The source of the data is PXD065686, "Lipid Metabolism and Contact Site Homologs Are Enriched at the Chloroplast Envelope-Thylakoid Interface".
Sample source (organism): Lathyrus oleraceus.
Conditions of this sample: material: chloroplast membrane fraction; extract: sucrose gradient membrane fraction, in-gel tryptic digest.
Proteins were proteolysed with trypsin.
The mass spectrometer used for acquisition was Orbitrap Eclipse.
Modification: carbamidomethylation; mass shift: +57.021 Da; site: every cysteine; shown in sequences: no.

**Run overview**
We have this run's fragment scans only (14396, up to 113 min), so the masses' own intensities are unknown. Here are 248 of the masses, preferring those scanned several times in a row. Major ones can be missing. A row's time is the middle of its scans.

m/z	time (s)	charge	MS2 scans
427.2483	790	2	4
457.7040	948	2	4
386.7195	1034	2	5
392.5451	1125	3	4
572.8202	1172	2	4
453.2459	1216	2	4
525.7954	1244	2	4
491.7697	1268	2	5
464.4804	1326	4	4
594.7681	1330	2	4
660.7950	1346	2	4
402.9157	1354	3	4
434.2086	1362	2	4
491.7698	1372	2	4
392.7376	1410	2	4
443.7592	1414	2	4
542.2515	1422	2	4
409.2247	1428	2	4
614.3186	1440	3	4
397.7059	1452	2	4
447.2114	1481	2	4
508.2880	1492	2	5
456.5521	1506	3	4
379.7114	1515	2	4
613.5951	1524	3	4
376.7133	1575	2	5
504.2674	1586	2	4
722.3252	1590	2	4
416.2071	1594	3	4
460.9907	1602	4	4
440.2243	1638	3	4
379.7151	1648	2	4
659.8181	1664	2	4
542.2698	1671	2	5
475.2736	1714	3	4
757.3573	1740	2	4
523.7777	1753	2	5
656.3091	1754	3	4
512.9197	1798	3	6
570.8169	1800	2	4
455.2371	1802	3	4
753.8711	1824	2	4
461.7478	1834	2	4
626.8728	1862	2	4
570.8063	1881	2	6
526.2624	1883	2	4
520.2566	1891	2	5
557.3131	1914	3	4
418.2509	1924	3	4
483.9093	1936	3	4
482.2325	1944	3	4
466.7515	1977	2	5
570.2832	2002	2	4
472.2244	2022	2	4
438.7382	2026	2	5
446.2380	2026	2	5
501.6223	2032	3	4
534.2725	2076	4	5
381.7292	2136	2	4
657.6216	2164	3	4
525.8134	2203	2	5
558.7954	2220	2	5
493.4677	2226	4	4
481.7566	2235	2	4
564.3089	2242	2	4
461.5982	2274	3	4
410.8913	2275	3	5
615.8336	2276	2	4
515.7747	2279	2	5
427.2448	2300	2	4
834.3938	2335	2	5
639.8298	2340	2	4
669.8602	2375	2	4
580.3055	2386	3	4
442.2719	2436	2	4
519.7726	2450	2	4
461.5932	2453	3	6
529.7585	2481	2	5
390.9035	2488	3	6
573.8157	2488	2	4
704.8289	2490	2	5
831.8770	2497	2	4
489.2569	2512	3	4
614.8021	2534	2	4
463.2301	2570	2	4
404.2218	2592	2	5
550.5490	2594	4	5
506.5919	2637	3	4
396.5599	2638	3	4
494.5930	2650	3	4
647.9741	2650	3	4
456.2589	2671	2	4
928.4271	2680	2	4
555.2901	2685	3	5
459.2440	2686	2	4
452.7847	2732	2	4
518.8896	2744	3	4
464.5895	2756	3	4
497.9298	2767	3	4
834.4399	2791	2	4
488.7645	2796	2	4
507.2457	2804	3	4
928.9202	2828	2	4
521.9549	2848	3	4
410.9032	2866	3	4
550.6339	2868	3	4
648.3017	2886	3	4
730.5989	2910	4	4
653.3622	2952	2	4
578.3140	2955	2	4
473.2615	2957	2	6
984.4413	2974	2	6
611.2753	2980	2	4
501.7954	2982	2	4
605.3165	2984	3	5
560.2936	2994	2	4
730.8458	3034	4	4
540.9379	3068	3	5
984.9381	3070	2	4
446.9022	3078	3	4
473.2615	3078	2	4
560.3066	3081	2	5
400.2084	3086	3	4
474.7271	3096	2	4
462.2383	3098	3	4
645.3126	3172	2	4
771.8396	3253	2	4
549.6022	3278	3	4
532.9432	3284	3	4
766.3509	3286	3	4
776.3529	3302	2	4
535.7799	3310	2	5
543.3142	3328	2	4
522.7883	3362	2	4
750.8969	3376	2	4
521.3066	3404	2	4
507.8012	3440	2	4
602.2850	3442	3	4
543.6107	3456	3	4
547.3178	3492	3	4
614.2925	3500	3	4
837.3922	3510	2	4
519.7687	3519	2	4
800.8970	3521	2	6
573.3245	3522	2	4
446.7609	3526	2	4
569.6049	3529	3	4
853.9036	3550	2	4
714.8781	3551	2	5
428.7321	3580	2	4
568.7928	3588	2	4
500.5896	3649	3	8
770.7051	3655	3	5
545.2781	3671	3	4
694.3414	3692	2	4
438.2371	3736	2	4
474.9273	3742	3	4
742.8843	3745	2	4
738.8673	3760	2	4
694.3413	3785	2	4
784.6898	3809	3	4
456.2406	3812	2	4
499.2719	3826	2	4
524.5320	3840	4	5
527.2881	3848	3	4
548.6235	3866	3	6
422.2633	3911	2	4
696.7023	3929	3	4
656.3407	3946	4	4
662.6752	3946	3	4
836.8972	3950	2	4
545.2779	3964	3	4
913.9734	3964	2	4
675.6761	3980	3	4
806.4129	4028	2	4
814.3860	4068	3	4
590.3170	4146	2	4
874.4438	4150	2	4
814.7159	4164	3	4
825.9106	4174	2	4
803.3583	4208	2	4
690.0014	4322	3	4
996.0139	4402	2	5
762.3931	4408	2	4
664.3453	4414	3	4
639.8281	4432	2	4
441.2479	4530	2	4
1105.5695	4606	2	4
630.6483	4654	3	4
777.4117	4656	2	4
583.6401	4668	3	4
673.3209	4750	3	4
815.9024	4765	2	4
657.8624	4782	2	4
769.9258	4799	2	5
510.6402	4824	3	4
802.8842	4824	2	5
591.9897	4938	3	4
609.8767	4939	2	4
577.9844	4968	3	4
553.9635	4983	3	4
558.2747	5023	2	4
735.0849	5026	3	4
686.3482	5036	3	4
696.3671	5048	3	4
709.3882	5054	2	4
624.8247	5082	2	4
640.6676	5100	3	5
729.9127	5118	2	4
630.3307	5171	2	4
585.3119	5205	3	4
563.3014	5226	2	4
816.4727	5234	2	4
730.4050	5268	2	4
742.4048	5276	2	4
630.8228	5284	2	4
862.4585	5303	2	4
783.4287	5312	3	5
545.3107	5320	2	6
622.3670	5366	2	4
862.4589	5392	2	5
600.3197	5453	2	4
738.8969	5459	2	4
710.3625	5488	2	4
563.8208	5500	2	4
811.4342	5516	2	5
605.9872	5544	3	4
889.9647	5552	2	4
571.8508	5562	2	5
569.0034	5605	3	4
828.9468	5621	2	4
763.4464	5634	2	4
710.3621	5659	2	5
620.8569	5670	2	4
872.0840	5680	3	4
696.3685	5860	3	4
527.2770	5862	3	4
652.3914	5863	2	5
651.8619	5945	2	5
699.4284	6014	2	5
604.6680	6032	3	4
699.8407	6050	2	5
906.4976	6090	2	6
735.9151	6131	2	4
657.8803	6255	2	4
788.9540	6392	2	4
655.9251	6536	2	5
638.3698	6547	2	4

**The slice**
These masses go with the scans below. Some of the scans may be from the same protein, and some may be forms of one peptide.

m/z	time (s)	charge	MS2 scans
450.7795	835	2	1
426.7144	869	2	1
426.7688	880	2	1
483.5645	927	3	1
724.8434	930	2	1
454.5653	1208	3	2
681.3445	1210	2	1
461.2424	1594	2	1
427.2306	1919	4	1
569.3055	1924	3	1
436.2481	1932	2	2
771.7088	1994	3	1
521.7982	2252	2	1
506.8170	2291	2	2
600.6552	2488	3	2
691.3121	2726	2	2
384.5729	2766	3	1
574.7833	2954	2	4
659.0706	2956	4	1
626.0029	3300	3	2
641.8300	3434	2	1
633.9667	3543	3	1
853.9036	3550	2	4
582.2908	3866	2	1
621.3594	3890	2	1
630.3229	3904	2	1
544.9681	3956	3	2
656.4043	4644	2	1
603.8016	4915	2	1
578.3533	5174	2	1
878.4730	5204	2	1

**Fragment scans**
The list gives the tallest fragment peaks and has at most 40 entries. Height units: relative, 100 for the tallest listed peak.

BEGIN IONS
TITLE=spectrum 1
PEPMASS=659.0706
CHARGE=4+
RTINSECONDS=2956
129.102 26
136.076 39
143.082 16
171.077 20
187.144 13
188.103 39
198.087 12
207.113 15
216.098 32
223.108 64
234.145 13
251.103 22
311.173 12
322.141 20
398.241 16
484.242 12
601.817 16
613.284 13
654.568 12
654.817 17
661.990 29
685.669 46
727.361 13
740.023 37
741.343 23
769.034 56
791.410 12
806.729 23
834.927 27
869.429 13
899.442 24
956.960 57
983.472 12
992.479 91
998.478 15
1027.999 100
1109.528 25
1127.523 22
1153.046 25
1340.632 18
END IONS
Explained peaks:
1027.999 → y18++
992.479 → y17++
223.108 → internal-SY-CO
956.960 → y16++
769.034 → y20+++
685.669 → y18+++
136.076 → immonium Y
188.103 → a2+
740.023 → y19+++
216.098 → b2+
661.990 → y17+++
834.927 → y14++
129.102 → y1-H2O+
1153.046 → y20++
1109.528 → y19++
899.442 → y15++
806.729 → y21+++
741.343 → y6+
251.103 → internal-SY
1127.523 → y9+
322.141 → internal-SYA
1340.632 → y11+
654.817 → parent-NH3++++
143.082 → internal-AA
998.478 → y8+
869.429 → y7+
613.284 → y5+
727.361 → y12++
234.145 → y2+
198.087 → b2-H2O+
484.242 → y4+
791.410 → y13++
311.173 → b3-H2O+
983.472 → y17-H2O++
654.568 → parent-H2O++++
Possible peptides:
1. NTLSYAADESKLNVEEKQESYSK [very strong, 99%]

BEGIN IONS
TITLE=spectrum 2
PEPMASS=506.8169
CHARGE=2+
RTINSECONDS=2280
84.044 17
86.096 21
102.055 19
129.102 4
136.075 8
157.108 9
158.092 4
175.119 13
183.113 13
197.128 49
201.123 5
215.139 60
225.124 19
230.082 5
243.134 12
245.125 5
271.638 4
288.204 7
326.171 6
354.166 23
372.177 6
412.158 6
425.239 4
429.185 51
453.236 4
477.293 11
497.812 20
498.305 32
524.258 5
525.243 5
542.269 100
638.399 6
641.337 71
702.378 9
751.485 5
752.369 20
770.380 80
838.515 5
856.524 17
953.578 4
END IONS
Explained peaks:
498.305 → parent-NH3++
86.096 → immonium L/I
497.812 → parent-H2O++
856.524 → y8+
175.119 → y1+
157.108 → y1-H2O+
638.399 → b6+
838.515 → b8+
245.125 → y2-NH3+
751.485 → b7+
158.092 → y1-NH3+
Possible peptides:
1. RPSILALSR [very strong, 99%]

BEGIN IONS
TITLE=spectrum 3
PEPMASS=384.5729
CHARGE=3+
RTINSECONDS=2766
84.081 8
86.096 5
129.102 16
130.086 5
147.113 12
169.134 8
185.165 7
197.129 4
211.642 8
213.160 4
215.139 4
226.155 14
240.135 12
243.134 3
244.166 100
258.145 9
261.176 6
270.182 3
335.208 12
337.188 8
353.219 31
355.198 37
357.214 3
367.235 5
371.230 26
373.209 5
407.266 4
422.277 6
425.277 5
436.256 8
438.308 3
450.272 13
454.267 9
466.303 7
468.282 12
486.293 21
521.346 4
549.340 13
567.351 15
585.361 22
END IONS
Explained peaks:
244.166 → y2+
355.198 → y3-H2O+
353.219 → b3-H2O+
371.230 → b3+
585.361 → y5+
486.293 → y4+
129.102 → y1-H2O+
567.351 → b5+
226.155 → y2-H2O+
549.340 → b5-H2O+
450.272 → b4-H2O+
240.135 → b2-H2O+
468.282 → b4+
147.113 → y1+
258.145 → b2+
169.134 → internal-PV-CO
84.081 → immonium K-NH3
185.165 → internal-VL-CO
130.086 → y1-NH3+
86.096 → immonium L/I
373.209 → y3+
215.139 → internal-LE-CO
213.160 → internal-VL
197.129 → internal-PV
438.308 → internal-KIPV
243.134 → internal-LE
Possible peptides:
1. EKIPVVLEPK [very strong, 99%]

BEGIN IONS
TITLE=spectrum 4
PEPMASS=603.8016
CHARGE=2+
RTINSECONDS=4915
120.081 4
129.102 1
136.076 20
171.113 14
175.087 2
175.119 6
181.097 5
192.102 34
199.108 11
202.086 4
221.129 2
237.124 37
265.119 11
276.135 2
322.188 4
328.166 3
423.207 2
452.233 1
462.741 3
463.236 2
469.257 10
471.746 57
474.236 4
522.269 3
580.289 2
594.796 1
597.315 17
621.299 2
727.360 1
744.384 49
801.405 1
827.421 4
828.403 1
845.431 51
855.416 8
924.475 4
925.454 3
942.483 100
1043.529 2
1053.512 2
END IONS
Explained peaks:
942.483 → y7+
471.746 → y7++
845.431 → y6+
744.384 → y5+
237.124 → a2+
136.076 → immonium Y
597.315 → y4+
171.113 → internal-TP-CO
265.119 → b2+
199.108 → internal-TP
469.257 → y3+
175.119 → y1+
181.097 → internal-TP-H2O
120.081 → immonium F
474.236 → internal-PTFQ
924.475 → y7-H2O+
827.421 → y6-H2O+
322.188 → y2+
925.454 → y7-NH3+
522.269 → y8++
462.741 → y7-H2O++
580.289 → y4-NH3+
621.299 → internal-PTFQF
276.135 → internal-FQ
1043.529 → y8+
423.207 → internal-FQF
463.236 → y7-NH3++
828.403 → y6-NH3+
452.233 → y3-NH3+
727.360 → y5-NH3+
594.796 → parent-H2O++
Possible peptides:
1. YTPTFQFFR [very strong, 99%]

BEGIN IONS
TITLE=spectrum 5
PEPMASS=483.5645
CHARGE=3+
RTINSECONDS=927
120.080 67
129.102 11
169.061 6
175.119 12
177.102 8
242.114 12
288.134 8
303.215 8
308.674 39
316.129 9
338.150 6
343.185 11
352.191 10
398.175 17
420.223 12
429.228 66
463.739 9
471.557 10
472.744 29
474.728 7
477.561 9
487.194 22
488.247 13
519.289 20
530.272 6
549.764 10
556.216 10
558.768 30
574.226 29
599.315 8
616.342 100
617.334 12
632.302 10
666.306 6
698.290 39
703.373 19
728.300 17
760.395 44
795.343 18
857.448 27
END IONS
Explained peaks:
616.342 → y5+
120.080 → immonium F
429.228 → y8++
760.395 → y7+
308.674 → y5++
558.768 → y11++
472.744 → y9++
574.226 → b6-H2O+
857.448 → y8+
487.194 → b5-H2O+
519.289 → y4+
703.373 → y6+
728.300 → b8-H2O+
242.114 → internal-SPG
420.223 → y8-H2O++
343.185 → y6-H2O++
129.102 → y1-H2O+
632.302 → y12++
352.191 → y6++
549.764 → y11-H2O++
316.129 → b3-NH3+
477.561 → parent-H2O+++
463.739 → y9-H2O++
303.215 → y2+
599.315 → y5-NH3+
169.061 → b2-NH3+
Possible peptides:
1. QGFGDSPGSPSERK [very strong, 99%]

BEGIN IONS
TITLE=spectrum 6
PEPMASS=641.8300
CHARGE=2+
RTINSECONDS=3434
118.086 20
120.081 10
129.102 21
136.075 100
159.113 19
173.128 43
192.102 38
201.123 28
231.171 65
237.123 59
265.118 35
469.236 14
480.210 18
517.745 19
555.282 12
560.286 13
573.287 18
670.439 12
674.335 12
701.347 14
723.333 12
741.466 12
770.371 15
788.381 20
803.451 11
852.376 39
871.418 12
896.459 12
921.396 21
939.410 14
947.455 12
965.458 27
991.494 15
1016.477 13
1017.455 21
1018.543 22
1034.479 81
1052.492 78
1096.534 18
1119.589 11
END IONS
Explained peaks:
136.075 → immonium Y
1034.479 → b9-H2O+
1052.492 → b9+
231.171 → y2+
237.123 → a2+
173.128 → internal-LS-CO
852.376 → b7+
265.118 → b2+
201.123 → internal-LS
965.458 → b8+
1018.543 → y9+
118.086 → y1+
517.745 → b9-H2O++
480.210 → b4+
723.333 → b6+
947.455 → b8-H2O+
803.451 → y7+
1119.589 → y10+
Possible peptides:
1. YTNTKDELSLV [very strong, 99%]

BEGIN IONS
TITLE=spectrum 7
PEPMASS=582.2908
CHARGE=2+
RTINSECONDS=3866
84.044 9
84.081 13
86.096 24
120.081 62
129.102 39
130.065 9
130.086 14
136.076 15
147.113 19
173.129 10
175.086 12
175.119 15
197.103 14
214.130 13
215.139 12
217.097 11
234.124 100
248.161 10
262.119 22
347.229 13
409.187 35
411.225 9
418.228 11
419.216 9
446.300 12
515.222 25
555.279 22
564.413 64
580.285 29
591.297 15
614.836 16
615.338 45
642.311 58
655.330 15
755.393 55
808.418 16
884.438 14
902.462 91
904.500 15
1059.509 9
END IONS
Explained peaks:
234.124 → a2+
902.462 → y8+
120.081 → immonium F
642.311 → y6+
755.393 → y7+
129.102 → y1-H2O+
409.187 → b3+
86.096 → immonium L/I
262.119 → b2+
555.279 → y5+
147.113 → y1+
591.297 → b5-H2O+
136.076 → immonium Y
130.086 → y1-NH3+
84.081 → immonium K-NH3
248.161 → y2+
411.225 → y3+
Possible peptides:
1. NFFLSGSYTK [very strong, 99%]

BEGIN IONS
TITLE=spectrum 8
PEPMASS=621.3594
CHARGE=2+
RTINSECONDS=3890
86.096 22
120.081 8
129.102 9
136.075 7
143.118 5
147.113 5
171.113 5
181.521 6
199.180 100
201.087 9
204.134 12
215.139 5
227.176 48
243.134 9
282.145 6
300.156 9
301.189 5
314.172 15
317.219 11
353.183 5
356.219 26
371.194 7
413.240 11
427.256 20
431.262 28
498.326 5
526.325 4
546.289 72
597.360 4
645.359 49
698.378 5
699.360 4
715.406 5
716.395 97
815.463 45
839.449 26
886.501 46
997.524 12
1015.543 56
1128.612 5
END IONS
Explained peaks:
199.180 → a2+
716.395 → y7+
546.289 → y5+
1015.543 → y10+
645.359 → y6+
227.176 → b2+
886.501 → y9+
815.463 → y8+
431.262 → y4+
356.219 → b3+
86.096 → immonium L/I
427.256 → b4+
314.172 → internal-LEA
997.524 → y10-H2O+
204.134 → y2+
317.219 → y3+
413.240 → internal-LEAV
243.134 → internal-LE
201.087 → internal-EA
300.156 → internal-EAV
129.102 → y1-H2O+
371.194 → internal-EAVA
282.145 → internal-EAV-H2O
143.118 → internal-AV-CO
147.113 → y1+
498.326 → a5+
171.113 → internal-AV
215.139 → internal-LE-CO
526.325 → b5+
597.360 → b6+
Possible peptides:
1. LLEAVAVN[Deamidated]NLGK [strong, 95%]

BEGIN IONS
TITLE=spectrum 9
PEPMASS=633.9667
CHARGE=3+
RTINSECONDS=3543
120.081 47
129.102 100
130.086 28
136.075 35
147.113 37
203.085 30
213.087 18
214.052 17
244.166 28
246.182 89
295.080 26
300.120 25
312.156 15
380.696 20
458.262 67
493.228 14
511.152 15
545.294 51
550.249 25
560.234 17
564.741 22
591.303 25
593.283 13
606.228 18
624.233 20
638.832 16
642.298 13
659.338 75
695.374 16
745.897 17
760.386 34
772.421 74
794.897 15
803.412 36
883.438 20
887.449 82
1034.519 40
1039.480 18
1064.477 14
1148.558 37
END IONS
Explained peaks:
129.102 → y1-H2O+
246.182 → y2+
887.449 → y8+
659.338 → y6+
772.421 → y7+
458.262 → y4+
545.294 → y5+
120.081 → immonium F
1034.519 → y9+
1148.558 → y10+
147.113 → y1+
803.412 → y14++
130.086 → y1-NH3+
295.080 → b2+
300.120 → internal-SPD
564.741 → b9++
624.233 → b5+
606.228 → b5-H2O+
213.087 → internal-PD
745.897 → y13++
695.374 → y12++
638.832 → y11++
794.897 → y14-NH3++
511.152 → b4+
312.156 → internal-PDV
1064.477 → b9-CH4SO+
Possible peptides:
1. M[Oxidation]M[Oxidation]DTLKNFDLNSPDVK [very strong, 99%]

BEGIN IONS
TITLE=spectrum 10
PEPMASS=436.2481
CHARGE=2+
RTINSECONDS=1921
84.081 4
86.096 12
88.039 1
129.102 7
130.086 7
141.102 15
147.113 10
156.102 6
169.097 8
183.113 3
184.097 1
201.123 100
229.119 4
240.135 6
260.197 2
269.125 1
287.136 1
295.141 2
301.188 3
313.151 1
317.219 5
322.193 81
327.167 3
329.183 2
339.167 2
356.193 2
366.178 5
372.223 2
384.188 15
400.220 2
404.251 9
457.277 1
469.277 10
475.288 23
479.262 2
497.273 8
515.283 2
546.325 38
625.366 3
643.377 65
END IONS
Explained peaks:
201.123 → a2+
322.193 → y7++
643.377 → y7+
546.325 → y6+
475.288 → y5+
141.102 → internal-PA-CO
384.188 → internal-PAASG
86.096 → immonium L/I
147.113 → y1+
404.251 → y4+
497.273 → internal-PAASGI
169.097 → internal-PA
129.102 → y1-H2O+
130.086 → y1-NH3+
240.135 → internal-PAA
317.219 → y3+
229.119 → b2+
84.081 → immonium K-NH3
625.366 → y7-H2O+
327.167 → internal-PAAS
329.183 → internal-ASGI
260.197 → y2+
88.039 → a1+
457.277 → y5-H2O+
287.136 → internal-AASG
Possible peptides:
1. DIPAASGIK [very strong, 99%]

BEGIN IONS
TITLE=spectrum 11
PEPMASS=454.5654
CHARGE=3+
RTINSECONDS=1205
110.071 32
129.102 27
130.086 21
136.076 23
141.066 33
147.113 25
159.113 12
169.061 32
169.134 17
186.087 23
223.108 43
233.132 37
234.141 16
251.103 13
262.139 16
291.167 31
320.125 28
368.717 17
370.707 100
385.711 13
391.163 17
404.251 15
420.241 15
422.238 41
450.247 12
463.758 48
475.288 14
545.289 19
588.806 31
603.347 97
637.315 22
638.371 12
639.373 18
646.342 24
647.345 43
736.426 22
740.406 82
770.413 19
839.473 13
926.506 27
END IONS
Explained peaks:
370.707 → y8++
603.347 → y7+
740.406 → y8+
463.758 → y10++
223.108 → internal-SY-CO
110.071 → immonium H
169.061 → b2-NH3+
588.806 → y12++
291.167 → y3+
129.102 → y1-H2O+
926.506 → y10+
147.113 → y1+
136.076 → immonium Y
186.087 → b2+
637.315 → y13-NH3++
130.086 → y1-NH3+
545.289 → y11++
420.241 → y9++
404.251 → y4+
475.288 → y5+
839.473 → y9+
251.103 → internal-SY
Possible peptides:
1. ANSYSVHGAALGSK [very strong, 99%]

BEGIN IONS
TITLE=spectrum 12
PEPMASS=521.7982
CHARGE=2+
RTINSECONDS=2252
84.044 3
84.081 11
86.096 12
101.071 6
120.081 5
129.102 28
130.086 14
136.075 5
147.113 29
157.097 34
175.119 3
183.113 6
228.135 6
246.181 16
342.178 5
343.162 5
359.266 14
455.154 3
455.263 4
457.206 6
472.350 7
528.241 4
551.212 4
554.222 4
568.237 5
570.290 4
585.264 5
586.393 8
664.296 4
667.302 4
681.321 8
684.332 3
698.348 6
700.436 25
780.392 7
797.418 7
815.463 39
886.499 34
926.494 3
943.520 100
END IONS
Explained peaks:
943.520 → y9+
815.463 → y7+
886.499 → y8+
157.097 → b2+
147.113 → y1+
129.102 → a2+
700.436 → y6+
246.181 → y2+
359.266 → y3+
130.086 → y1-NH3+
86.096 → immonium L/I
84.081 → immonium K-NH3
586.393 → y5+
472.350 → y4+
797.418 → b8+
780.392 → b8-NH3+
457.206 → b5+
228.135 → b3+
343.162 → b4+
342.178 → internal-NNL
455.263 → internal-NNLL
667.302 → b7-NH3+
554.222 → b6-NH3+
926.494 → y9-NH3+
684.332 → b7+
Possible peptides:
1. VGADNNLLVK [very strong, 99%]

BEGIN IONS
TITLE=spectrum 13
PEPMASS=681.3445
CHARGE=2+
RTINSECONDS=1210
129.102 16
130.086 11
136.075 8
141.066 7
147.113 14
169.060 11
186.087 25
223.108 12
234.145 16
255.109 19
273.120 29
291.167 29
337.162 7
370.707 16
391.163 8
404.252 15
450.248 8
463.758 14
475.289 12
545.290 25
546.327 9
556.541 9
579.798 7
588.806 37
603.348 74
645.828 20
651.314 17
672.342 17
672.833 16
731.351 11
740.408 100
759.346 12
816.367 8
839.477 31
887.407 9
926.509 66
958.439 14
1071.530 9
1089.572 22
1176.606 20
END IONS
Same neutral mass as scan 11, at another charge and at about the same time. The peaks in common include scan 11's y7+, y8+, y8++, y9+, y10+, y10++, y11++ and y12++.
Explained peaks:
740.408 → y8+
603.348 → y7+
926.509 → y10+
588.806 → y12++
839.477 → y9+
273.120 → b3+
291.167 → y3+
545.290 → y11++
186.087 → b2+
1089.572 → y11+
1176.606 → y12+
645.828 → y13++
255.109 → b3-H2O+
672.342 → parent-H2O++
129.102 → y1-H2O+
370.707 → y8++
672.833 → parent-NH3++
234.145 → y2+
404.252 → y4+
147.113 → y1+
463.758 → y10++
958.439 → b10+
475.289 → y5+
759.346 → b7+
731.351 → a7+
169.060 → b2-NH3+
130.086 → y1-NH3+
887.407 → b9+
546.327 → y6+
1071.530 → b11+
136.075 → immonium Y
816.367 → b8+
337.162 → internal-HGAA
579.798 → y12-H2O++
Possible peptides:
1. ANSYSVHGAALGSK [very strong, 99%]

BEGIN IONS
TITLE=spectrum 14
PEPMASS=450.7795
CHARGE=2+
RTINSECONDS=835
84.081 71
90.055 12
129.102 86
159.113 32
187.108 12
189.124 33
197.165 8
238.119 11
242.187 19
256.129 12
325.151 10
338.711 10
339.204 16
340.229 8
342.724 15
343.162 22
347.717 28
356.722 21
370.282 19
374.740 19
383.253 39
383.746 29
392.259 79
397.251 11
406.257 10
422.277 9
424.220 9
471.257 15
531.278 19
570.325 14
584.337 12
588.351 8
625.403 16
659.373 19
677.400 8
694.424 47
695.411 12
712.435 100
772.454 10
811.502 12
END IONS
Explained peaks:
712.435 → b7+
84.081 → immonium K-NH3
694.424 → b7-H2O+
189.124 → y2+
159.113 → internal-SV-CO
347.717 → b7-H2O++
343.162 → internal-PSAS
356.722 → b7++
659.373 → y7+
242.187 → b2+
370.282 → b3+
531.278 → y6+
625.403 → b6+
187.108 → internal-SV
695.411 → b7-NH3+
256.129 → internal-PSA
90.055 → y1+
811.502 → b8+
238.119 → internal-PSA-H2O
397.251 → b8-H2O++
772.454 → y8+
406.257 → b8++
Possible peptides:
1. KLKPSASVA [very strong, 99%]

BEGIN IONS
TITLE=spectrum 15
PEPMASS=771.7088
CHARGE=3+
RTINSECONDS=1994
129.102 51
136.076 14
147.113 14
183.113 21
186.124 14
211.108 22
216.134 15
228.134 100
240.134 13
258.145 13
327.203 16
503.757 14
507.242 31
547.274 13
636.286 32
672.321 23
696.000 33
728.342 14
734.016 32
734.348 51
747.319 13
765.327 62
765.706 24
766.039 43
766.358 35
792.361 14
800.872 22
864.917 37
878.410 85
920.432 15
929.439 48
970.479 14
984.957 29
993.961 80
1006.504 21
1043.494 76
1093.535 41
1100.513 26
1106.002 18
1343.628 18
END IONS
Explained peaks:
228.134 → b2+
878.410 → y8+
993.961 → y17++
1043.494 → y18++
765.327 → y7+
734.348 → y19+++ isotope
129.102 → y1-H2O+
929.439 → y16++
766.039 → parent-NH3+++
1093.535 → y10+
864.917 → y15++
696.000 → y18+++
636.286 → y6+
734.016 → y19+++
507.242 → y5+
984.957 → y17-H2O++
1100.513 → y19++
765.706 → parent-H2O+++
672.321 → y12++
211.108 → b2-NH3+
800.872 → y14++
1006.504 → y9+
1343.628 → y12+
327.203 → b3+
920.432 → y16-H2O++
216.134 → internal-SK
792.361 → y14-NH3++
147.113 → y1+
970.479 → b8+
503.757 → y9++
136.076 → immonium Y
747.319 → y7-H2O+
547.274 → y10++
258.145 → y2-H2O+
Possible peptides:
1. LNVEEKQESYSKLEESGSEK [very strong, 99%]

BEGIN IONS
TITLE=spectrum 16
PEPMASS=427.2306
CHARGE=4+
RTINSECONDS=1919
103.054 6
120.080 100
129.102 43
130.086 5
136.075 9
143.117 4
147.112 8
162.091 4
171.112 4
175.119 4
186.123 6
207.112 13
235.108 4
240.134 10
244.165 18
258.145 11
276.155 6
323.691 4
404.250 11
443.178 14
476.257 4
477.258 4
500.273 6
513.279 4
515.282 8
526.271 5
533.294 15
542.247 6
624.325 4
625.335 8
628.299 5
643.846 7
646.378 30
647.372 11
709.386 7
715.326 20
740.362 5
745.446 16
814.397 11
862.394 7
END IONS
Explained peaks:
120.080 → immonium F
129.102 → y1-H2O+
646.378 → y5+
745.446 → y6+
533.294 → y4+
443.178 → internal-PTED
207.112 → a2+
258.145 → y2-H2O+
404.250 → y3+
515.282 → y4-H2O+
147.112 → y1+
862.394 → b8+
643.846 → y11++
276.155 → y2+
500.273 → internal-LEKE
542.247 → internal-PTEDV
186.123 → internal-GK
130.086 → y1-NH3+
235.108 → b2+
323.691 → y5++
Possible peptides:
1. FSGKPTEDVVLEKEK [very strong, 99%]

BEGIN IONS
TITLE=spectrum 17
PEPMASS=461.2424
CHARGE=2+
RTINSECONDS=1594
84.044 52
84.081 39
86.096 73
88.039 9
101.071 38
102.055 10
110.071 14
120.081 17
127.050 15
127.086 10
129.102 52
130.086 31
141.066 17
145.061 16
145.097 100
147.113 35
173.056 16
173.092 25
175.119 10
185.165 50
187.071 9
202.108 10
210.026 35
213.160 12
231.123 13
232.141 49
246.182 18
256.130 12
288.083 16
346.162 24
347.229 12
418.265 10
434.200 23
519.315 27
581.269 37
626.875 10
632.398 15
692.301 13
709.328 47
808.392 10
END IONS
Explained peaks: no ion series assigned
Possible peptides: unassigned

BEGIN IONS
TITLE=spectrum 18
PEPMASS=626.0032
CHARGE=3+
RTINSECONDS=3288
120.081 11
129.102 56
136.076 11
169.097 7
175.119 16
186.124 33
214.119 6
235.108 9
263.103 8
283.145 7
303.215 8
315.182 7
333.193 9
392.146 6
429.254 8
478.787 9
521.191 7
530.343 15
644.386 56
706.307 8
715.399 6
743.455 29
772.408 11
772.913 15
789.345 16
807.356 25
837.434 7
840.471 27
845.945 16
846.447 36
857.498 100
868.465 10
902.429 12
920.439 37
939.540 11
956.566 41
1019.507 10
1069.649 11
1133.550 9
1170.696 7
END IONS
Explained peaks:
857.498 → y7+
644.386 → y5+
956.566 → y8+
920.439 → b8+
186.124 → b2+
743.455 → y6+
840.471 → y7-NH3+
807.356 → b7+
845.945 → y14++
175.119 → y1+
789.345 → b7-H2O+
772.913 → y13++ isotope
530.343 → y4+
902.429 → b8-H2O+
120.081 → immonium F
1069.649 → y9+
939.540 → y8-NH3+
772.408 → y13++
1019.507 → b9+
478.787 → y8++
235.108 → internal-FD-CO
333.193 → b3+
1133.550 → b10+
303.215 → y2+
429.254 → y7++
706.307 → b6+
263.103 → internal-FD
1170.696 → y10+
837.434 → y14-NH3++
169.097 → b2-NH3+
315.182 → b3-H2O+
521.191 → internal-FDEE
214.119 → internal-VN
392.146 → internal-FDE
Possible peptides:
1. GKFDEETLVNVNNIKR [very strong, 99%]

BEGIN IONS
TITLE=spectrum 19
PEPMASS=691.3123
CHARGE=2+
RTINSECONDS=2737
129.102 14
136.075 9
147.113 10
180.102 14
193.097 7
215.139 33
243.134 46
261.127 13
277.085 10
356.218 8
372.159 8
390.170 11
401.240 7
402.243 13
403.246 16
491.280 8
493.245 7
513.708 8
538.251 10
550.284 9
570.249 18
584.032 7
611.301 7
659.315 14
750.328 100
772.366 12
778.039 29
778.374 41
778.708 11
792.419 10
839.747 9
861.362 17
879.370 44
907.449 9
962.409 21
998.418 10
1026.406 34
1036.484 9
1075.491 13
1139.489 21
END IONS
Explained peaks:
750.328 → y6+
243.134 → b2+
879.370 → y7+
1026.406 → y8+
215.139 → a2+
962.409 → y8-CH4SO+
1139.489 → y9+
570.249 → y9++
861.362 → y7-H2O+
659.315 → parent-CH4SO++
129.102 → y1-H2O+
1075.491 → y9-CH4SO+
261.127 → internal-IM[Oxidation]
390.170 → internal-EIM[Oxidation]
538.251 → y9-CH4SO++
277.085 → internal-M[Oxidation]E
147.113 → y1+
513.708 → y8++
356.218 → b3+
372.159 → internal-EIM[Oxidation]-H2O
493.245 → y4+
Possible peptides:
1. LEIM[Oxidation]EPCCSVK [strong, 95%]

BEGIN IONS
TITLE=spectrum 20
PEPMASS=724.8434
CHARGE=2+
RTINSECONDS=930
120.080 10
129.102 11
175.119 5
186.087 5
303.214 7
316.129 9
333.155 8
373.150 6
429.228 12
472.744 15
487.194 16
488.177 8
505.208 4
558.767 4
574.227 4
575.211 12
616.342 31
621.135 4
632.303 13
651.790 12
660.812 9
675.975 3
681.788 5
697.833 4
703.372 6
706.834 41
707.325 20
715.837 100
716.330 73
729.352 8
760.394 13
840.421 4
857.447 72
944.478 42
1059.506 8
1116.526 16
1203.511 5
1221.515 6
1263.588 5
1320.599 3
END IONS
The same neutral mass as scan 5, in a different charge state and at about the same time. The peaks in common include scan 5's y5+, y6+, y7+, y8+, y8++, y9++, y11++ and y12++.
Explained peaks:
715.837 → parent-H2O++
716.330 → parent-NH3++
857.447 → y8+
944.478 → y9+
616.342 → y5+
1116.526 → y11+
487.194 → b5-H2O+
472.744 → y9++
760.394 → y7+
632.303 → y12++
429.228 → y8++
651.790 → b13++
575.211 → b6-NH3+
129.102 → y1-H2O+
120.080 → immonium F
660.812 → y13++
316.129 → b3-NH3+
333.155 → b3+
488.177 → b5-NH3+
1059.506 → y10+
303.214 → y2+
373.150 → b4-NH3+
703.372 → y6+
186.087 → b2+
1263.588 → y12+
505.208 → b5+
558.767 → y11++
574.227 → b6-H2O+
840.421 → y8-NH3+
Possible peptides:
1. QGFGDSPGSPSERK [very strong, 99%]

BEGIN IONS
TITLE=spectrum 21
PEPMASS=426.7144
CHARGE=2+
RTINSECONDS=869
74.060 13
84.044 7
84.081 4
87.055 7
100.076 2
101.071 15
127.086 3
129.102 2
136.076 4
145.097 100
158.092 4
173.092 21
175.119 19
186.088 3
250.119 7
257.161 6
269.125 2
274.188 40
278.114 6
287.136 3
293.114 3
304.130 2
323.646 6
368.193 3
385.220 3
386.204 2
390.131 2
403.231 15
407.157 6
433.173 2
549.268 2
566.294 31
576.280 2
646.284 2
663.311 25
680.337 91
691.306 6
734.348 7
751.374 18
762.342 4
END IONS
Explained peaks:
145.097 → a2+
680.337 → y5+
274.188 → y2+
566.294 → y4+
663.311 → y5-NH3+
173.092 → b2+
175.119 → y1+
751.374 → y6+
403.231 → y3+
74.060 → a1+
734.348 → y6-NH3+
87.055 → immonium N
84.044 → immonium E-H2O
250.119 → internal-NY-CO
407.157 → internal-NYE
278.114 → internal-NY
257.161 → y2-NH3+
158.092 → y1-NH3+
136.076 → immonium Y
385.220 → y3-H2O+
293.114 → internal-YE
287.136 → b3+
186.088 → internal-AN
386.204 → y3-NH3+
549.268 → y4-NH3+
269.125 → b3-H2O+
433.173 → b4-NH3+
Possible peptides:
1. TANYEVR [very strong, 99%]

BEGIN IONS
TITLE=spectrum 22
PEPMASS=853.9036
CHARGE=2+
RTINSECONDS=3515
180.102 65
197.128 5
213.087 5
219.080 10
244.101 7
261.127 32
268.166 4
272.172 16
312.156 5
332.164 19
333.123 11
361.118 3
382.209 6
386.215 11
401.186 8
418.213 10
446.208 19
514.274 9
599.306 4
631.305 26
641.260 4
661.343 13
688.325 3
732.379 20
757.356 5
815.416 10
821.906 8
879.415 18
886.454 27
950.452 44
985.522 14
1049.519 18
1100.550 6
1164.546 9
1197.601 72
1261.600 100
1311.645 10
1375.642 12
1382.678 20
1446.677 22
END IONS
Explained peaks:
1261.600 → y11+
1197.601 → y11-CH4SO+
950.452 → y8+
261.127 → b2+
886.454 → y8-CH4SO+
631.305 → y11++
1446.677 → y13+
1382.678 → y13-CH4SO+
732.379 → y6+
446.208 → b4+
332.164 → b3+
1049.519 → y9+
879.415 → y7+
272.172 → y2+
985.522 → y9-CH4SO+
661.343 → y5+
1375.642 → y12+
386.215 → y3+
333.123 → internal-M[Oxidation]AN
1311.645 → y12-CH4SO+
219.080 → internal-M[Oxidation]A
815.416 → y7-CH4SO+
418.213 → a4+
514.274 → y4+
1164.546 → y10+
821.906 → parent-CH4SO++
382.209 → b4-CH4SO+
1100.550 → y10-CH4SO+
757.356 → b7+
312.156 → internal-PDV
197.128 → b2-CH4SO+
213.087 → internal-PD
641.260 → b6-NH3+
599.306 → y11-CH4SO++
268.166 → b3-CH4SO+
688.325 → y12++
Possible peptides:
1. IM[Oxidation]ANPDVAM[Oxidation]AFQNPR [very strong, 99%]

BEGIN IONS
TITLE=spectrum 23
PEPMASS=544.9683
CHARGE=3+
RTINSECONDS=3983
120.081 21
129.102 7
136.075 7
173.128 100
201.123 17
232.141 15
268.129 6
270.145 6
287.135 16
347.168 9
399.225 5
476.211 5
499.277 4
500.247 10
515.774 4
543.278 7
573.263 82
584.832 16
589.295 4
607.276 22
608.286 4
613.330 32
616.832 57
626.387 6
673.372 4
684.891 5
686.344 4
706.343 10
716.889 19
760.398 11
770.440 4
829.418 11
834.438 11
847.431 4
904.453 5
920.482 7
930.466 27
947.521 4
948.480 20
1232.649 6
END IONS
Explained peaks:
173.128 → a2+
616.832 → y11++
607.276 → y5+
716.889 → y13++
201.123 → b2+
584.832 → y11-CH4SO++
834.438 → y7+
706.343 → y6+
543.278 → y5-CH4SO+
129.102 → y1-H2O+
270.145 → b3-H2O+
1232.649 → y11+
626.387 → internal-PSTIKV
684.891 → y13-CH4SO++
399.225 → internal-LPST
947.521 → y8+
673.372 → y12++
770.440 → y7-CH4SO+
Possible peptides:
1. SLSLPSTIKVPDM[Oxidation]TK [very strong, 99%]
Further peaks fit a co-eluting peptide: RVDELFSTIPEDGR, charge 3, m/z 545.28; its peaks: y2+ 232.141, y3+ 347.168, y4+ 476.211, b4+ 500.247, y5+ 573.263, b5+ 613.330, y6+ 686.344, b6+ 760.398, b7+ 847.431, b8+ 948.480

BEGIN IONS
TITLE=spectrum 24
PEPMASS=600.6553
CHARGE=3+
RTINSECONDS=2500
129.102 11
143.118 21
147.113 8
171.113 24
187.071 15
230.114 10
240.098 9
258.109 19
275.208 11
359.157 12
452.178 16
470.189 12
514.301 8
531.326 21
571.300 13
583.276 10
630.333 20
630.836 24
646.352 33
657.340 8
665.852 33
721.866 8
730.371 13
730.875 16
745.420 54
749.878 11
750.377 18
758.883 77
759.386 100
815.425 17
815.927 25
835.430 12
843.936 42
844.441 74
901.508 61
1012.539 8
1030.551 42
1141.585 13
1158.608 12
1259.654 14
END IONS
Explained peaks:
759.386 → y14++ isotope
758.883 → y14++
844.441 → y16++ isotope
901.508 → y8+
745.420 → y6+
1030.551 → y9+
843.936 → y16++
646.352 → y5+
665.852 → y12++
815.927 → y15++ isotope
171.113 → b2+
630.836 → y11++ isotope
531.326 → y4+
143.118 → a2+
630.333 → y11++
258.109 → internal-QE
750.377 → y14-NH3++
815.425 → y15++
730.875 → y13++ isotope
187.071 → internal-GE
1259.654 → y11+
730.371 → y13++
1141.585 → y10-NH3+
571.300 → y10-NH3++
835.430 → y16-NH3++
359.157 → internal-TQE
1158.608 → y10+
749.878 → y14-H2O++
129.102 → y1-H2O+
275.208 → y2+
230.114 → internal-TQ
240.098 → internal-QE-H2O
147.113 → y1+
657.340 → y12-NH3++
1012.539 → y9-H2O+
721.866 → y13-NH3++
514.301 → y4-NH3+
Possible peptides:
1. LGLGEATQEGVVDQQKK [very strong, 99%]

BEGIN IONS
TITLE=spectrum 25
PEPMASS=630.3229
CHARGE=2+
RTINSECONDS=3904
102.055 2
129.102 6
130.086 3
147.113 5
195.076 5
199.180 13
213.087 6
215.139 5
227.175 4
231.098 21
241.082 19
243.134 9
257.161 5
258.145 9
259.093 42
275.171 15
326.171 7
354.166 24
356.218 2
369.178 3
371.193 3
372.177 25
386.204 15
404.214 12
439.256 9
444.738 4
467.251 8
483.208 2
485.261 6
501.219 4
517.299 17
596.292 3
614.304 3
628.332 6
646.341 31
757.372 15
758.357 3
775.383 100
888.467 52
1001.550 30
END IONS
Explained peaks:
775.383 → y6+
888.467 → y7+
259.093 → b2+
646.341 → y5+
1001.550 → y8+
372.177 → b3+
354.166 → b3-H2O+
231.098 → a2+
241.082 → b2-H2O+
517.299 → y4+
757.372 → y6-H2O+
386.204 → y3-H2O+
275.171 → y2+
199.180 → internal-LI-CO
404.214 → y3+
243.134 → internal-EL
258.145 → y2-NH3+
467.251 → b4-H2O+
485.261 → b4+
628.332 → y5-H2O+
129.102 → y1-H2O+
257.161 → y2-H2O+
147.113 → y1+
215.139 → internal-EL-CO
444.738 → y7++
227.175 → internal-LI
501.219 → internal-EEIE
614.304 → b5+
596.292 → b5-H2O+
758.357 → y6-NH3+
130.086 → y1-NH3+
371.193 → internal-IEQ
102.055 → a1+
356.218 → internal-ELI
Possible peptides:
1. EELIEEIEQK [very strong, 99%]

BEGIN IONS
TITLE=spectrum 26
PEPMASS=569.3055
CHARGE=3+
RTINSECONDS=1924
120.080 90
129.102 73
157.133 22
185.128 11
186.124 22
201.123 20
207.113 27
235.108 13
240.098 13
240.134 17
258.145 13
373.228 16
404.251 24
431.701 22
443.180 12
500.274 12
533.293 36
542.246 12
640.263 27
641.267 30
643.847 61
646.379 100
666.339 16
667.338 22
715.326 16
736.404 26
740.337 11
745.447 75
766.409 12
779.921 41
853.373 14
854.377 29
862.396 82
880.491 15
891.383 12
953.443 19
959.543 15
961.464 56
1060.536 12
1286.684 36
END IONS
The same neutral mass as scan 16, at another charge and at about the same time. The peaks in common include that scan's b2+, b8+, y3+, y4+, y5+, y6+ and y11++.
Explained peaks:
646.379 → y5+
120.080 → immonium F
862.396 → b8+
745.447 → y6+
129.102 → y1-H2O+
643.847 → y11++
961.464 → b9+
779.921 → y14++
1286.684 → y11+
533.293 → y4+
207.113 → a2+
736.404 → y13++
404.251 → y3+
431.701 → b8++
186.124 → internal-GK
373.228 → y6++
959.543 → y8+
258.145 → y2-H2O+
235.108 → b2+
443.180 → internal-PTED
1060.536 → b10+
542.246 → internal-PTEDV
500.274 → internal-LEKE
Possible peptides:
1. FSGKPTEDVVLEKEK [very strong, 99%]

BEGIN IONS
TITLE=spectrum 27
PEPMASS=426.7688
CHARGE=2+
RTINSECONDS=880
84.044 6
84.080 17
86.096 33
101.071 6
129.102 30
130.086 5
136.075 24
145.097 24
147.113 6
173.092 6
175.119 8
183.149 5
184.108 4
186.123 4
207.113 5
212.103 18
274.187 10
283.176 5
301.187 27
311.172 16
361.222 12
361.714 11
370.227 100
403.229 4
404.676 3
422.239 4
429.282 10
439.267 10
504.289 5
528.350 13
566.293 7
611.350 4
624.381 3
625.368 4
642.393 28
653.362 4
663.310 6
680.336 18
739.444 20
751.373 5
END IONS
Explained peaks:
370.227 → y7++
86.096 → immonium L/I
129.102 → y1-H2O+
642.393 → y6+
301.187 → y3+
739.444 → y7+
212.103 → internal-PN
84.080 → immonium K-NH3
311.172 → internal-PNV
528.350 → y5+
361.714 → y7-NH3++
429.282 → y4+
439.267 → internal-PNVK
147.113 → y1+
183.149 → a2+
130.086 → y1-NH3+
283.176 → y3-H2O+
186.123 → y2-H2O+
625.368 → y6-NH3+
184.108 → internal-PN-CO
Possible peptides:
1. IPNVKPGK [very strong, 99%]
Further peaks fit a co-eluting peptide: TANYEVR, charge 2, m/z 426.71; its peaks: b2+ 173.092, y1+ 175.119, y2+ 274.187, y3+ 403.229, y4+ 566.293, y5+ 680.336, y6+ 751.373

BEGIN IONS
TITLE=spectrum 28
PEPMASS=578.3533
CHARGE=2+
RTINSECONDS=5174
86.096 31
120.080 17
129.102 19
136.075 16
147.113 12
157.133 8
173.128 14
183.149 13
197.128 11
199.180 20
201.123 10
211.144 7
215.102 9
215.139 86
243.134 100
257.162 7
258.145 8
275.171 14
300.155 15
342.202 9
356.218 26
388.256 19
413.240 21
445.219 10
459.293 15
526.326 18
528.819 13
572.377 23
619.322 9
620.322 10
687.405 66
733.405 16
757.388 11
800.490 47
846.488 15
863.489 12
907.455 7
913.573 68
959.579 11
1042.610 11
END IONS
Explained peaks:
243.134 → b2+
215.139 → a2+
913.573 → y8+
687.405 → y6+
800.490 → y7+
86.096 → immonium L/I
356.218 → b3+
572.377 → y5+
413.240 → internal-IDLA
129.102 → y1-H2O+
388.256 → y3+
300.155 → internal-DLA
459.293 → y4+
275.171 → y2+
147.113 → y1+
1042.610 → y9+
342.202 → internal-LID
258.145 → y2-NH3+
257.162 → y2-H2O+
Possible peptides:
1. LELIDLAIQK [very strong, 99%]

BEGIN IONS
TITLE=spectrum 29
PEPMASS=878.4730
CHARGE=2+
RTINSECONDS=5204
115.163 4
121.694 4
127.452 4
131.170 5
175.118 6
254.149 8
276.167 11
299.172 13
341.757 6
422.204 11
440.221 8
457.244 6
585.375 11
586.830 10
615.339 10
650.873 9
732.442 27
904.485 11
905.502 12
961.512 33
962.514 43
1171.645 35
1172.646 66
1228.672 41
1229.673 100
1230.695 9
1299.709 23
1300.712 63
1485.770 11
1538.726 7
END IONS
Explained peaks:
1228.672 → y12+
1171.645 → y11+
961.512 → y9+
732.442 → y6+
1299.709 → y13+
299.172 → internal-IGQ
276.167 → y2+
585.375 → y5+
904.485 → y8+
254.149 → b3-H2O+
440.221 → b5-NH3+
457.244 → b5+
175.118 → y1+
Possible peptides:
1. ASIGQAGPLGGDFPLVTR [very strong, 99%]

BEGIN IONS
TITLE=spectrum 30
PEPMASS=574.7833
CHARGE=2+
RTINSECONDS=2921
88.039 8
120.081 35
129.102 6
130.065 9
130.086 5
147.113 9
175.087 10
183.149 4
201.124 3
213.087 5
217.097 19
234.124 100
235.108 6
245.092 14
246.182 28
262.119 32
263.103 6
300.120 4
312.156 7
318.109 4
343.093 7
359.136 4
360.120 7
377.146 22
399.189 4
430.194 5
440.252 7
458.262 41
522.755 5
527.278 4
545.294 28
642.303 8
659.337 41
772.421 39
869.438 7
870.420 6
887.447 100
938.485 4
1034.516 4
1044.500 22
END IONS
Against scan 9, this peptide measures about 751.33 Da lighter. The peaks in common include scan 9's y1+, y2+, y4+, y5+, y6+, y7+, y8+ and y9+.
Explained peaks:
234.124 → a2+
887.447 → y8+
659.337 → y6+
458.262 → y4+
772.421 → y7+
120.081 → immonium F
262.119 → b2+
545.294 → y5+
246.182 → y2+
377.146 → b3+
245.092 → b2-NH3+
147.113 → y1+
88.039 → immonium D
440.252 → y4-H2O+
360.120 → b3-NH3+
312.156 → internal-PDV
869.438 → y8-H2O+
263.103 → internal-FD
235.108 → internal-FD-CO
870.420 → y8-NH3+
129.102 → y1-H2O+
430.194 → internal-DLNS
213.087 → internal-PD
130.086 → y1-NH3+
1034.516 → y9+
300.120 → internal-SPD
527.278 → y5-H2O+
399.189 → internal-SPDV
359.136 → b3-H2O+
Possible peptides:
1. NFDLNSPDVK [very strong, 99%]

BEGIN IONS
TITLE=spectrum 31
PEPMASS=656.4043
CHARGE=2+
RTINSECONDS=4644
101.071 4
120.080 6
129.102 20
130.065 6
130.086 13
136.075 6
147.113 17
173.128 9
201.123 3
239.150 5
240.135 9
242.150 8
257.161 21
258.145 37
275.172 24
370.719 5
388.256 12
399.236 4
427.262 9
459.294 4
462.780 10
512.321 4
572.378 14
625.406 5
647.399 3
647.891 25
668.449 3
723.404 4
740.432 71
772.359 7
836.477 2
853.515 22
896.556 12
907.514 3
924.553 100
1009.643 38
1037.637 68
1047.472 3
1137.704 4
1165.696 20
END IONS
Relative to scan 28, the neutral mass is about 156.10 Da heavier. Recurring here: that scan's y1+, y2+, y3+, y4+ and y5+. Moved by the same mass: that scan's b2+ to 399.236 (b3+ here), b3+ to 512.321 (b4+ here).
Explained peaks:
924.553 → b8+
740.432 → b6+
1037.637 → b9+
1009.643 → a9+
258.145 → y2-NH3+
647.891 → parent-NH3++
275.172 → y2+
853.515 → b7+
257.161 → y2-H2O+
1165.696 → b10+
129.102 → y1-H2O+
147.113 → y1+
572.378 → y5+
130.086 → y1-NH3+
896.556 → y8-NH3+
388.256 → y3+
462.780 → b8++
427.262 → b7++
242.150 → internal-IQ
625.406 → b5+
370.719 → b6++
101.071 → immonium Q
723.404 → b6-NH3+
512.321 → b4+
399.236 → b3+
1137.704 → a10+
459.294 → y4+
647.399 → parent-H2O++
Possible peptides:
1. RLELIDLAIQK [very strong, 99%]

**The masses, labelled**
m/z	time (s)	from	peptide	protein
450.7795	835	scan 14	KLKPSASVA	FAX1
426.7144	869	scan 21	TANYEVR	SOUL heme-binding family protein (A0A9D5BA31)
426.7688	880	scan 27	IPNVKPGK	Preprotein translocase subunit scy2 (A0A9D5AWC1)
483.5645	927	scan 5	QGFGDSPGSPSERK	a variant or close relative of TIC40
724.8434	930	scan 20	QGFGDSPGSPSERK	a variant or close relative of TIC40
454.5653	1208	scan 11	ANSYSVHGAALGSK	transketolase (A0A9D4WI64)
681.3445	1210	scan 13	ANSYSVHGAALGSK	transketolase (A0A9D4WI64)
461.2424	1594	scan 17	not assigned	-
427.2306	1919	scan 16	FSGKPTEDVVLEKEK	SOUL heme-binding family protein (A0A9D5BA31)
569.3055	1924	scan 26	FSGKPTEDVVLEKEK	SOUL heme-binding family protein (A0A9D5BA31)
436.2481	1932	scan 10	DIPAASGIK	Plastidal glycolate/glycerate translocator 1 (A0A9D4XEV5)
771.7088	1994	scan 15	LNVEEKQESYSKLEESGSEK	FAX1
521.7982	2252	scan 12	VGADNNLLVK	Zeta-carotene desaturase (A0A9D5A5I4)
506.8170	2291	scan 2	RPSILALSR	transketolase (A0A9D4WI64)
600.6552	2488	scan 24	LGLGEATQEGVVDQQKK	FAX1
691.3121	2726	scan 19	LEIM[Oxidation]EPCCSVK	Cysteine synthase (A0A9D4VMZ2)
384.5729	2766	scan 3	EKIPVVLEPK	Protease Do-like 1 (A0A9D5GUQ2)
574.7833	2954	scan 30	NFDLNSPDVK	TIC40
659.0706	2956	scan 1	NTLSYAADESKLNVEEKQESYSK	FAX1
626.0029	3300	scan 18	GKFDEETLVNVNNIKR	Myelin-associated oligodendrocyte basic protein (A0A9D5ATV1)
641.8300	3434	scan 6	YTNTKDELSLV	Zeta-carotene desaturase (A0A9D5A5I4)
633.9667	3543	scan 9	M[Oxidation]M[Oxidation]DTLKNFDLNSPDVK	TIC40
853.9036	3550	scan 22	IM[Oxidation]ANPDVAM[Oxidation]AFQNPR	TIC40
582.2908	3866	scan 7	NFFLSGSYTK	Zeta-carotene desaturase (A0A9D5A5I4)
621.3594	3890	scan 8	LLEAVAVN[Deamidated]NLGK	Phosphoenolpyruvate carboxylase 4 (A0A9D5BLR0)
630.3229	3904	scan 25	EELIEEIEQK	Photosynthetic NDH subunit of subcomplex B 4, chloroplastic (A0A9D5AFW4)
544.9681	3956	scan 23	SLSLPSTIKVPDM[Oxidation]TK	Uncharacterized protein (A0A9D4WRB0)
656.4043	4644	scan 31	RLELIDLAIQK	Uncharacterized protein (A0A9D4WRB0)
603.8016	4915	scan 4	YTPTFQFFR	Thioredoxin domain-containing protein (A0A9D4XQW7)
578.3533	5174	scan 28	LELIDLAIQK	Uncharacterized protein (A0A9D4WRB0)
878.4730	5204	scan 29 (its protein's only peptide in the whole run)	ASIGQAGPLGGDFPLVTR	ribose-5-phosphate isomerase (A0A9D5GZM5) (rests on one peptide)

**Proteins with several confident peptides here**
- Scans 1, 14, 15 and 24: 4 peptides of Plastid inner envelope membrane protein (FAX1, A0A0B4R6Z8). These scans cover residues 57-104 and 224-232 of its 232 residues.
- Scans 2, 11 and 13: 2 peptides of transketolase (KIW84_066448, A0A9D4WI64). These scans cover residues 329-342 and 585-593 of its 739 residues.
- Scans 5, 9, 20, 22 and 30: 4 peptides of Protein TIC 40, chloroplastic (TIC40, Q8GT66) or of its close relatives.
- Scans 6, 7 and 12: 3 peptides of Zeta-carotene desaturase (KIW84_063968, A0A9D5A5I4). These scans cover residues 139-148, 512-521 and 566-576 of its 576 residues.
- Scans 16, 21 and 26: 2 peptides of SOUL heme-binding family protein (KIW84_010657, A0A9D5BA31). These scans cover residues 229-235 and 329-343 of its 390 residues.
- Scans 23, 28 and 31: 3 peptides of Uncharacterized protein (KIW84_052904, A0A9D4WRB0). These scans cover residues 6-16 and 172-186 of its 195 residues.